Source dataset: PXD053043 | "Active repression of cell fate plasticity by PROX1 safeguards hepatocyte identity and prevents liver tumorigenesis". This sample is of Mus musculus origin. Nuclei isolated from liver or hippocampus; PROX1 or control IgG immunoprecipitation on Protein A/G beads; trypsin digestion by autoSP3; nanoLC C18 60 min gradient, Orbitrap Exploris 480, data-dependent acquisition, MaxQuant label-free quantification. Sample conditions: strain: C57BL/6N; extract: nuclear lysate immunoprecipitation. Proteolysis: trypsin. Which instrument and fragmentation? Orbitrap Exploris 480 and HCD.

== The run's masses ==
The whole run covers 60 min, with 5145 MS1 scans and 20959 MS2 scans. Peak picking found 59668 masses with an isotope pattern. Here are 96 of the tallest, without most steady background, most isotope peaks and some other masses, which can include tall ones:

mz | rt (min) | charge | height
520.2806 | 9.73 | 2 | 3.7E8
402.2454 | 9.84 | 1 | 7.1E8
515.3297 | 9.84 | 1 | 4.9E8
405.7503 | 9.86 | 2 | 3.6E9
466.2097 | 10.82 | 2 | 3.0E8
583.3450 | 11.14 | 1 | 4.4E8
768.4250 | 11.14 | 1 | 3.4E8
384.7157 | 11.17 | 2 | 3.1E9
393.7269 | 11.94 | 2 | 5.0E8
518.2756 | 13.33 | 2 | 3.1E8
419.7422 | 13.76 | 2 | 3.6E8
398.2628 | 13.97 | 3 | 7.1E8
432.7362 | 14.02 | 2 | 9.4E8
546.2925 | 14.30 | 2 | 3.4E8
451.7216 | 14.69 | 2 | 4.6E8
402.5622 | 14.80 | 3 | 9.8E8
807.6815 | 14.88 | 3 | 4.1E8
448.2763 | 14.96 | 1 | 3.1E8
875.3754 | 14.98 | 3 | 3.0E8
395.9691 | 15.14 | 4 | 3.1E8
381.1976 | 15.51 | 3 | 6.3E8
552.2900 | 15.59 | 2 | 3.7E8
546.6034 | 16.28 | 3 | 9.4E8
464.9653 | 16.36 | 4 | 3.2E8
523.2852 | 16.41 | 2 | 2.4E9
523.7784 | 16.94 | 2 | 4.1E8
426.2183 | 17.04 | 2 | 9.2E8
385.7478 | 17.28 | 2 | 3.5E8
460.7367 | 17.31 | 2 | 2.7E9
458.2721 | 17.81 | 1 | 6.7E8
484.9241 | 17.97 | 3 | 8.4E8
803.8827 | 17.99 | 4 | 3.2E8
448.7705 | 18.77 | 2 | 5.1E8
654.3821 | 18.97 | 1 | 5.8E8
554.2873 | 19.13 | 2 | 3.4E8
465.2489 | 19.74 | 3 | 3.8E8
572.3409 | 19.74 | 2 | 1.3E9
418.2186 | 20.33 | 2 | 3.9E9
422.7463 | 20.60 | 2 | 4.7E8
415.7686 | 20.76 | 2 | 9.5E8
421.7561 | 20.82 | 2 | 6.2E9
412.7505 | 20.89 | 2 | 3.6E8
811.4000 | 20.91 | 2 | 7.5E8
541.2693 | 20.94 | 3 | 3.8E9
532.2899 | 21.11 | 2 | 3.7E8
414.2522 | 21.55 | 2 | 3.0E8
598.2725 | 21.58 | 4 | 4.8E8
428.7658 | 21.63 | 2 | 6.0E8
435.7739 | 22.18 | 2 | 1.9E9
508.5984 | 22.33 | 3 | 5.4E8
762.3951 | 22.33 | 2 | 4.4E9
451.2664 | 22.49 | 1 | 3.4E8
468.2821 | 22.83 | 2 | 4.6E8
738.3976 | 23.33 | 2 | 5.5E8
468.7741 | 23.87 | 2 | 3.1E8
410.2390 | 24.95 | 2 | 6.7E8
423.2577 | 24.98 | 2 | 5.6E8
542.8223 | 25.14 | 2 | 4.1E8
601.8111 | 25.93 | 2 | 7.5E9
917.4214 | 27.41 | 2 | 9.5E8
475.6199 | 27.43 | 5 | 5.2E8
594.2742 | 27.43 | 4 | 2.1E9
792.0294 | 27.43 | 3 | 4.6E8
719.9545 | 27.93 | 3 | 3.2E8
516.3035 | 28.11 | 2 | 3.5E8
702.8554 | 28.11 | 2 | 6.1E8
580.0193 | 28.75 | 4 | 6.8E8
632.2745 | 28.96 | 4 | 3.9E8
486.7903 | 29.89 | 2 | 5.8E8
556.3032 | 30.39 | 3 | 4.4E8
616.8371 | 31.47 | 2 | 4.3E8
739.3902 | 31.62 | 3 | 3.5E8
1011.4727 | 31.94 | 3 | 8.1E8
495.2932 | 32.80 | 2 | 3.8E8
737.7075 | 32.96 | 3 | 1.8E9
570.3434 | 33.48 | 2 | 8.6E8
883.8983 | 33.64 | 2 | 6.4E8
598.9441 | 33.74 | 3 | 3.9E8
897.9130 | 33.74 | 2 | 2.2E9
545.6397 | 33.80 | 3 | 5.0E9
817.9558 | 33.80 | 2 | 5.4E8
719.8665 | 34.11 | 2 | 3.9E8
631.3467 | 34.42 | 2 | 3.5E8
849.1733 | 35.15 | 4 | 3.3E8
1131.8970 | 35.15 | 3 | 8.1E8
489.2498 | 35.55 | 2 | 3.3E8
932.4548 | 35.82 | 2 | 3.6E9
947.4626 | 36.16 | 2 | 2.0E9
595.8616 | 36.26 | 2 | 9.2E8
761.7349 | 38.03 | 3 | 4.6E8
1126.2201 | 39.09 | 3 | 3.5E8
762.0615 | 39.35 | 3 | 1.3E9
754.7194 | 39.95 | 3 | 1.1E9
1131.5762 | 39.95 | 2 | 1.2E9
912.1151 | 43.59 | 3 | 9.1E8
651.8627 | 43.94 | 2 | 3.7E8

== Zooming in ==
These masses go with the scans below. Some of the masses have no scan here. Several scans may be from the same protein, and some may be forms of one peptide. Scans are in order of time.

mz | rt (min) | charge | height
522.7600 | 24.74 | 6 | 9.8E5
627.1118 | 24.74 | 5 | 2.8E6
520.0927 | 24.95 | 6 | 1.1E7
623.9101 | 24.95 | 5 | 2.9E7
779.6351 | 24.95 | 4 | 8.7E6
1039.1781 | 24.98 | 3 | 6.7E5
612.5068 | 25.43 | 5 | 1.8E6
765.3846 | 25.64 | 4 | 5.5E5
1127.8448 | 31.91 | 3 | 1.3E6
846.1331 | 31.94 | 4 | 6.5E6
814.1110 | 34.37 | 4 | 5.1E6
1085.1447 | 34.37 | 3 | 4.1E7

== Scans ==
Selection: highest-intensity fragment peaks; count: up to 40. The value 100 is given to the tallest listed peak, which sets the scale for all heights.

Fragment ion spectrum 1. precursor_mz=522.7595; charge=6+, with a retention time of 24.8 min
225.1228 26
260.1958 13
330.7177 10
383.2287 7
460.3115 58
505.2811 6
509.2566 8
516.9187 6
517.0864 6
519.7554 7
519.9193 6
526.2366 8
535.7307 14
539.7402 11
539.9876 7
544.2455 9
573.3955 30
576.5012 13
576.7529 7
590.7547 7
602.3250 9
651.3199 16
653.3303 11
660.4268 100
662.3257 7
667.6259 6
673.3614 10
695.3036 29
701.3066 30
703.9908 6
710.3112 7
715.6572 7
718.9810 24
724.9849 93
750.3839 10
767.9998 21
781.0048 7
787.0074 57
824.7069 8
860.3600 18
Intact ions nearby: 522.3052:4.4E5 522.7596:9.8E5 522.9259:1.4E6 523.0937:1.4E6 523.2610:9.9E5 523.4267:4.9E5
Peak annotations:
260.1958	y2
330.7177	y6 2+
460.3115	y4
519.7554	precursor-H2O 6+
519.9193	precursor-NH3 6+
535.7307	b9 2+
573.3955	y5
602.3250	y18 3+
660.4268	y6
667.6259	b18 3+
701.3066	b19 3+
724.9849	b20 3+
767.9998	b21 3+
787.0074	b22 3+
824.7069	b23 3+
860.3600	b15 2+
Rank 1: M[Oxidation]SSHHLSHHPC[Carbamidomethyl]SPAHPPSTAEGLSLSLIK
Certainty: 0.85
Not ruled out: n/a

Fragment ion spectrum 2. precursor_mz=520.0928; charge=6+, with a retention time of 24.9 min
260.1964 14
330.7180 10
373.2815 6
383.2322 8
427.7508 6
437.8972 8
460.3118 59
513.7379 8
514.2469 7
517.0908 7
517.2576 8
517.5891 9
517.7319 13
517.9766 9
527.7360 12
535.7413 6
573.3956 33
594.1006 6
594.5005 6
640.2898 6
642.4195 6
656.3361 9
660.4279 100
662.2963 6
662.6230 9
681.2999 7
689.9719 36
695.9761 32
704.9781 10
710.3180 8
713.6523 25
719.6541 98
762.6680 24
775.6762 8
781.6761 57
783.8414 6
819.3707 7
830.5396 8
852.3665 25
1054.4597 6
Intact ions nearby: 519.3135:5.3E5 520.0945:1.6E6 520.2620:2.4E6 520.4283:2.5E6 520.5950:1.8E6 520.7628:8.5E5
Compared with scan 1, the neutral mass is about 16.00 Da lighter. Recurring here: that scan's y2, y4, y5, y6 and y6 2+. Moved by the same mass, divided by the ion's charge: scan 1's b9 2+ to 527.7360, b15 2+ to 852.3665, b18 3+ to 662.2963, b19 3+ to 695.9761, b20 3+ to 719.6541.
Peak annotations:
260.1964	y2
330.7180	y6 2+
373.2815	y3
460.3118	y4
517.0908	precursor-H2O 6+
517.2576	precursor-NH3 6+
527.7360	b9 2+
573.3956	y5
642.4195	y6-H2O
660.4279	y6
662.2963	b18 3+
695.9761	b19 3+
719.6541	b20 3+
762.6680	b21 3+
781.6761	b22 3+
783.8414	b14 2+
819.3707	b23 3+
830.5396	y8
852.3665	b15 2+
1054.4597	b9
Rank 1: MSSHHLSHHPC[Carbamidomethyl]SPAHPPSTAEGLSLSLIK
Certainty: 0.90
Not ruled out: n/a

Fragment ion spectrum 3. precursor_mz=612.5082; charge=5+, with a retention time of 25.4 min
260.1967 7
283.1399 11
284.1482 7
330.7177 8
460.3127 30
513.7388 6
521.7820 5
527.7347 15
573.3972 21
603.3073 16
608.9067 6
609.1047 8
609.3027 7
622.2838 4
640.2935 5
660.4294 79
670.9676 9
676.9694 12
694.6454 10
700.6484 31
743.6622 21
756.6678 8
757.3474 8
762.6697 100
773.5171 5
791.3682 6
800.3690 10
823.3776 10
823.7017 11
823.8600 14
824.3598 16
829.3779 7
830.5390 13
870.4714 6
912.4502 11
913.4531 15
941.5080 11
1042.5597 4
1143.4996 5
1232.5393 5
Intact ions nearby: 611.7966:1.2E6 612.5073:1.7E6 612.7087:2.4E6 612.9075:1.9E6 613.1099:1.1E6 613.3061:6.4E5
Against scan 2, the neutral mass is about 57.01 Da lighter. The peaks in common include scan 2's b9 2+, y2, y4, y5, y6, y6 2+ and y8. Moved by the same mass, divided by the ion's charge: scan 2's b15 2+ to 823.8600, b19 3+ to 676.9694, b20 3+ to 700.6484, b21 3+ to 743.6622, b22 3+ to 762.6697.
Peak annotations:
260.1967	y2
330.7177	y6 2+
460.3127	y4
527.7347	b9 2+
573.3972	y5
608.9067	precursor-H2O 5+
609.1047	precursor-NH3 5+
609.3027	precursor-NH3 5+ iso1
660.4294	y6
676.9694	b19 3+
700.6484	b20 3+
743.6622	b21 3+
762.6697	b22 3+
773.5171	y7
800.3690	b23 3+
823.8600	b15 2+
824.3598	b15 2+ iso1
829.3779	b24 3+
830.5390	y8
1143.4996	b22 2+
Rank 1: MSSHHLSHHPCSPAHPPSTAEGLSLSLIK
Certainty: 0.90
Not ruled out: n/a

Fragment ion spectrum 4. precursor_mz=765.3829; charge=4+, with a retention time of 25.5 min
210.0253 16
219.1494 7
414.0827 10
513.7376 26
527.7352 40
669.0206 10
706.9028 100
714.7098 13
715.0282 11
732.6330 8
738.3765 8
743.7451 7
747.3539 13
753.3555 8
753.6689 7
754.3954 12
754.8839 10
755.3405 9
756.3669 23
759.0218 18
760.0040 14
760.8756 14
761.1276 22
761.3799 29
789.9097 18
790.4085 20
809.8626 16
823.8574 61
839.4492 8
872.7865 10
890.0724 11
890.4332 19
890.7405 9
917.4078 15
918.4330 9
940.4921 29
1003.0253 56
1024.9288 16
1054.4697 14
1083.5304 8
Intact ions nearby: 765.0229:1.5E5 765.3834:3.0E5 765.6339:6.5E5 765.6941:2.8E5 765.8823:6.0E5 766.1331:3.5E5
Compared with scan 2, this peptide measures about 57.01 Da lighter. Recurring here: that scan's b9 and b9 2+. Shifted by that mass, divided by the ion's charge: scan 2's b14 2+ to 755.3405, b15 2+ to 823.8574.
Peak annotations:
527.7352	b9 2+
669.0206	y20 3+
706.9028	y14 2+
714.7098	y21 3+
755.3405	b14 2+
760.8756	precursor-H2O 4+
761.1276	precursor-NH3 4+
761.3799	precursor-NH3 4+ iso1
823.8574	b15 2+
872.7865	y25 3+
917.4078	b8
1003.0253	y20 2+
1054.4697	b9
Rank 1: MSSHHLSHHPCSPAHPPSTAEGLSLSLIK
Certainty: 0.60
Not ruled out: n/a

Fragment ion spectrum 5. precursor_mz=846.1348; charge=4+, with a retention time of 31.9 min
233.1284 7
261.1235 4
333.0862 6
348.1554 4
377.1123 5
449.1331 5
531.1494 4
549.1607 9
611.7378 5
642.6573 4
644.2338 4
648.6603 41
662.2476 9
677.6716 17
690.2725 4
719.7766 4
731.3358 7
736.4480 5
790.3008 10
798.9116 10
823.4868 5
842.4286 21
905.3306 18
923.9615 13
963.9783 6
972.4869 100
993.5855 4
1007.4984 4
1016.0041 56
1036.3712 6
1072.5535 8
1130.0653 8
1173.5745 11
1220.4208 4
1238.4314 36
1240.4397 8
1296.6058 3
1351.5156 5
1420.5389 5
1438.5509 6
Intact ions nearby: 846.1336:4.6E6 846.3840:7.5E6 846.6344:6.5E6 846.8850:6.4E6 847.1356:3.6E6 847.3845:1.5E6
Peak annotations:
233.1284	int PY-CO
261.1235	int PY
333.0862	int C[Carbamidomethyl]GD
348.1554	int SPY
377.1123	b3
449.1331	int DMSD
531.1494	b5-H2O
549.1607	b5
644.2338	b6-H2O
648.6603	y18 3+
662.2476	b6
677.6716	y19 3+
736.4480	y6
790.3008	b7
798.9116	y15 2+
823.4868	y7
842.4286	y16 2+
905.3306	b8
923.9615	y17 2+
963.9783	y18-NH3 2+
972.4869	y18 2+
993.5855	y9
1007.4984	y19-NH3 2+
1016.0041	y19 2+
1036.3712	b9
1072.5535	y20 2+
1130.0653	y21 2+
1173.5745	y22 2+
1220.4208	b11-H2O
1238.4314	b11
1296.6058	y24 2+
1351.5156	b12
1420.5389	b13-H2O
1438.5509	b13
Rank 1: SEC[Carbamidomethyl]GDLQDMSDISPYSGSAMQEGLSPNHLKK
Certainty: 0.99
Not ruled out: n/a

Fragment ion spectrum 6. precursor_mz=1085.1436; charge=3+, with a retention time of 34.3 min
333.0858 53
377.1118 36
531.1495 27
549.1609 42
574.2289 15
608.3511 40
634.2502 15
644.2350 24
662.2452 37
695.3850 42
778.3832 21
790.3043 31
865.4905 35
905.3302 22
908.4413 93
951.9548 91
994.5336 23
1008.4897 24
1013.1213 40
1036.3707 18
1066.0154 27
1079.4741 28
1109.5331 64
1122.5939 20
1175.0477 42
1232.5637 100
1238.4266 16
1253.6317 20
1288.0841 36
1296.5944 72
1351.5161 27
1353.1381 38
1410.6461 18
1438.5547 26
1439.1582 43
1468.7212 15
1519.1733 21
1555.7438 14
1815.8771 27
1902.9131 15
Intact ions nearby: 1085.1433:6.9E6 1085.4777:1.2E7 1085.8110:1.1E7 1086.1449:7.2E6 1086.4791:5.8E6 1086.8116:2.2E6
Relative to scan 5, the neutral mass is about 128.10 Da lighter. Shared peaks include scan 5's b5, b6, b7, b8, b9, b11, b12 and b13. Shifted by that mass, divided by the ion's charge: that scan's y6 to 608.3511 (y5 here), y7 to 695.3850 (y6 here), y9 to 865.4905 (y8 here), y16 2+ to 778.3832 (y15 2+ here), y18 2+ to 908.4413 (y17 2+ here).
Peak annotations:
333.0858	int C[Carbamidomethyl]GD
377.1118	b3
531.1495	b5-H2O
549.1609	b5
608.3511	y5
634.2502	a6
644.2350	b6-H2O
662.2452	b6
695.3850	y6
778.3832	y15 2+
790.3043	b7
865.4905	y8
905.3302	b8
908.4413	y17 2+
951.9548	y18 2+
994.5336	y9
1008.4897	y19 2+
1013.1213	y28 3+
1036.3707	b9
1066.0154	y20 2+
1079.4741	precursor-NH3 3+
1109.5331	y21 2+
1122.5939	y10
1175.0477	y22 2+
1232.5637	y23 2+
1238.4266	b11
1253.6317	y11
1288.0841	y24-NH3 2+
1296.5944	y24 2+
1351.5161	b12
1353.1381	y25 2+
1410.6461	y26 2+
1438.5547	b13
1439.1582	y27 2+
1468.7212	y14
1519.1733	y28 2+
1555.7438	y15
1815.8771	y17
1902.9131	y18
Rank 1: SEC[Carbamidomethyl]GDLQDMSDISPYSGSAMQEGLSPNHLK
Certainty: 0.99
Not ruled out: n/a

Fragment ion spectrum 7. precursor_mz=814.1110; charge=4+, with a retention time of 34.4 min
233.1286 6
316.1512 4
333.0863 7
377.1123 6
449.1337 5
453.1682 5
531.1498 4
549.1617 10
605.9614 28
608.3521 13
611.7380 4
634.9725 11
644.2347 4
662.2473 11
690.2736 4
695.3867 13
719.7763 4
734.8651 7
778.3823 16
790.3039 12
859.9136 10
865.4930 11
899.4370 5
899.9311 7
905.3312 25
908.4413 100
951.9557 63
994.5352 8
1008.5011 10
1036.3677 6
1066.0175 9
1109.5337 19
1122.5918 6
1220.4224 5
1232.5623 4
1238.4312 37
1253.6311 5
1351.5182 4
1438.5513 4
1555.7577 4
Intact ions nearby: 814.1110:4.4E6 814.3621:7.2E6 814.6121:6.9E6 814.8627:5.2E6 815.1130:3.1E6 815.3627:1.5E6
The same neutral mass as scan 6, at another charge and at about the same time. Recurring here: that scan's y15, y15 2+, y17 2+, y18 2+, y19 2+, y20 2+, y21 2+ and y23 2+.
Peak annotations:
316.1512	int SDI
333.0863	int C[Carbamidomethyl]GD
377.1123	b3
449.1337	int DMSD
531.1498	b5-H2O
549.1617	b5
605.9614	y17 3+
608.3521	y5
634.9725	y18 3+
644.2347	b6-H2O
662.2473	b6
695.3867	y6
734.8651	y14 2+
778.3823	y15 2+
790.3039	b7
859.9136	y16 2+
865.4930	y8
899.4370	y17-H2O 2+
899.9311	y17-NH3 2+
905.3312	b8
908.4413	y17 2+
951.9557	y18 2+
994.5352	y9
1008.5011	y19 2+
1036.3677	b9
1066.0175	y20 2+
1109.5337	y21 2+
1122.5918	y10
1220.4224	b11-H2O
1232.5623	y23 2+
1238.4312	b11
1253.6311	y11
1351.5182	b12
1438.5513	b13
1555.7577	y15
Rank 1: SEC[Carbamidomethyl]GDLQDMSDISPYSGSAMQEGLSPNHLK
Certainty: 0.99
Not ruled out: n/a

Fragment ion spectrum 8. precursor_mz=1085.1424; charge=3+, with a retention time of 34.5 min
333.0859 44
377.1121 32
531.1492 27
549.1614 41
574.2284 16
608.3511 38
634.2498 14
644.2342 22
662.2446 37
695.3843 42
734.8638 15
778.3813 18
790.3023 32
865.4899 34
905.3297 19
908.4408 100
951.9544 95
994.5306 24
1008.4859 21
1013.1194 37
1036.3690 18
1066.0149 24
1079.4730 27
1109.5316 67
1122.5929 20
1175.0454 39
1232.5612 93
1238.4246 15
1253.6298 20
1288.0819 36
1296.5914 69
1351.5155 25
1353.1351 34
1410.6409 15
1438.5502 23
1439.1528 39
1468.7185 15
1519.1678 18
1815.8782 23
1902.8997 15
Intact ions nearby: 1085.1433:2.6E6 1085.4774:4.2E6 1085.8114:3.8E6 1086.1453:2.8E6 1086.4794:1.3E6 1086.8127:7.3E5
Same precursor as scan 6 and at about the same time. The peaks in common include scan 6's y22 2+, y23 2+, y24 2+, y25 2+, y26 2+, y27 2+, y28 2+ and y28 3+.
Peak annotations:
333.0859	int C[Carbamidomethyl]GD
377.1121	b3
531.1492	b5-H2O
549.1614	b5
608.3511	y5
634.2498	a6
644.2342	b6-H2O
662.2446	b6
695.3843	y6
734.8638	y14 2+
778.3813	y15 2+
790.3023	b7
865.4899	y8
905.3297	b8
908.4408	y17 2+
951.9544	y18 2+
994.5306	y9
1008.4859	y19 2+
1013.1194	y28 3+
1036.3690	b9
1066.0149	y20 2+
1079.4730	precursor-NH3 3+
1109.5316	y21 2+
1122.5929	y10
1175.0454	y22 2+
1232.5612	y23 2+
1238.4246	b11
1253.6298	y11
1288.0819	y24-NH3 2+
1296.5914	y24 2+
1351.5155	b12
1353.1351	y25 2+
1410.6409	y26 2+
1438.5502	b13
1439.1528	y27 2+
1468.7185	y14
1519.1678	y28 2+
1815.8782	y17
1902.8997	y18
Rank 1: SEC[Carbamidomethyl]GDLQDMSDISPYSGSAMQEGLSPNHLK
Certainty: 0.99
Not ruled out: n/a

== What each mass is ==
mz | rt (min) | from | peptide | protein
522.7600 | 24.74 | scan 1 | M[Oxidation]SSHHLSHHPC[Carbamidomethyl]SPAHPPSTAEGLSLSLIK | Prox1
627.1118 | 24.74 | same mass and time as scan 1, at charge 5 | M[Oxidation]SSHHLSHHPC[Carbamidomethyl]SPAHPPSTAEGLSLSLIK | Prox1
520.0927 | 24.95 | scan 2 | MSSHHLSHHPC[Carbamidomethyl]SPAHPPSTAEGLSLSLIK | Prox1
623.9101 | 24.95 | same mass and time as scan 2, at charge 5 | MSSHHLSHHPC[Carbamidomethyl]SPAHPPSTAEGLSLSLIK | Prox1
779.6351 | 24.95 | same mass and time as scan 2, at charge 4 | MSSHHLSHHPC[Carbamidomethyl]SPAHPPSTAEGLSLSLIK | Prox1
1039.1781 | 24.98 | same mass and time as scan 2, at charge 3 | MSSHHLSHHPC[Carbamidomethyl]SPAHPPSTAEGLSLSLIK | Prox1
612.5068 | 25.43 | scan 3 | MSSHHLSHHPCSPAHPPSTAEGLSLSLIK | Prox1
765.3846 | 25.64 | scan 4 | MSSHHLSHHPCSPAHPPSTAEGLSLSLIK (uncertain) | Prox1, if the peptide is right
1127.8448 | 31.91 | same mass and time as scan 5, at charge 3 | SEC[Carbamidomethyl]GDLQDMSDISPYSGSAMQEGLSPNHLKK | Prox1
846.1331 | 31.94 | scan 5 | SEC[Carbamidomethyl]GDLQDMSDISPYSGSAMQEGLSPNHLKK | Prox1
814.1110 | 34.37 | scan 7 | SEC[Carbamidomethyl]GDLQDMSDISPYSGSAMQEGLSPNHLK | Prox1
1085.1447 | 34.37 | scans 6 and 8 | SEC[Carbamidomethyl]GDLQDMSDISPYSGSAMQEGLSPNHLK | Prox1

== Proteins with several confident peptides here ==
- Scans 1, 2, 3, 5, 6, 7 and 8: 3 peptides of Prospero homeobox protein 1 (Prox1, P48437). These scans cover residues 528-587 of its 737 residues. Scan 4 may belong here too.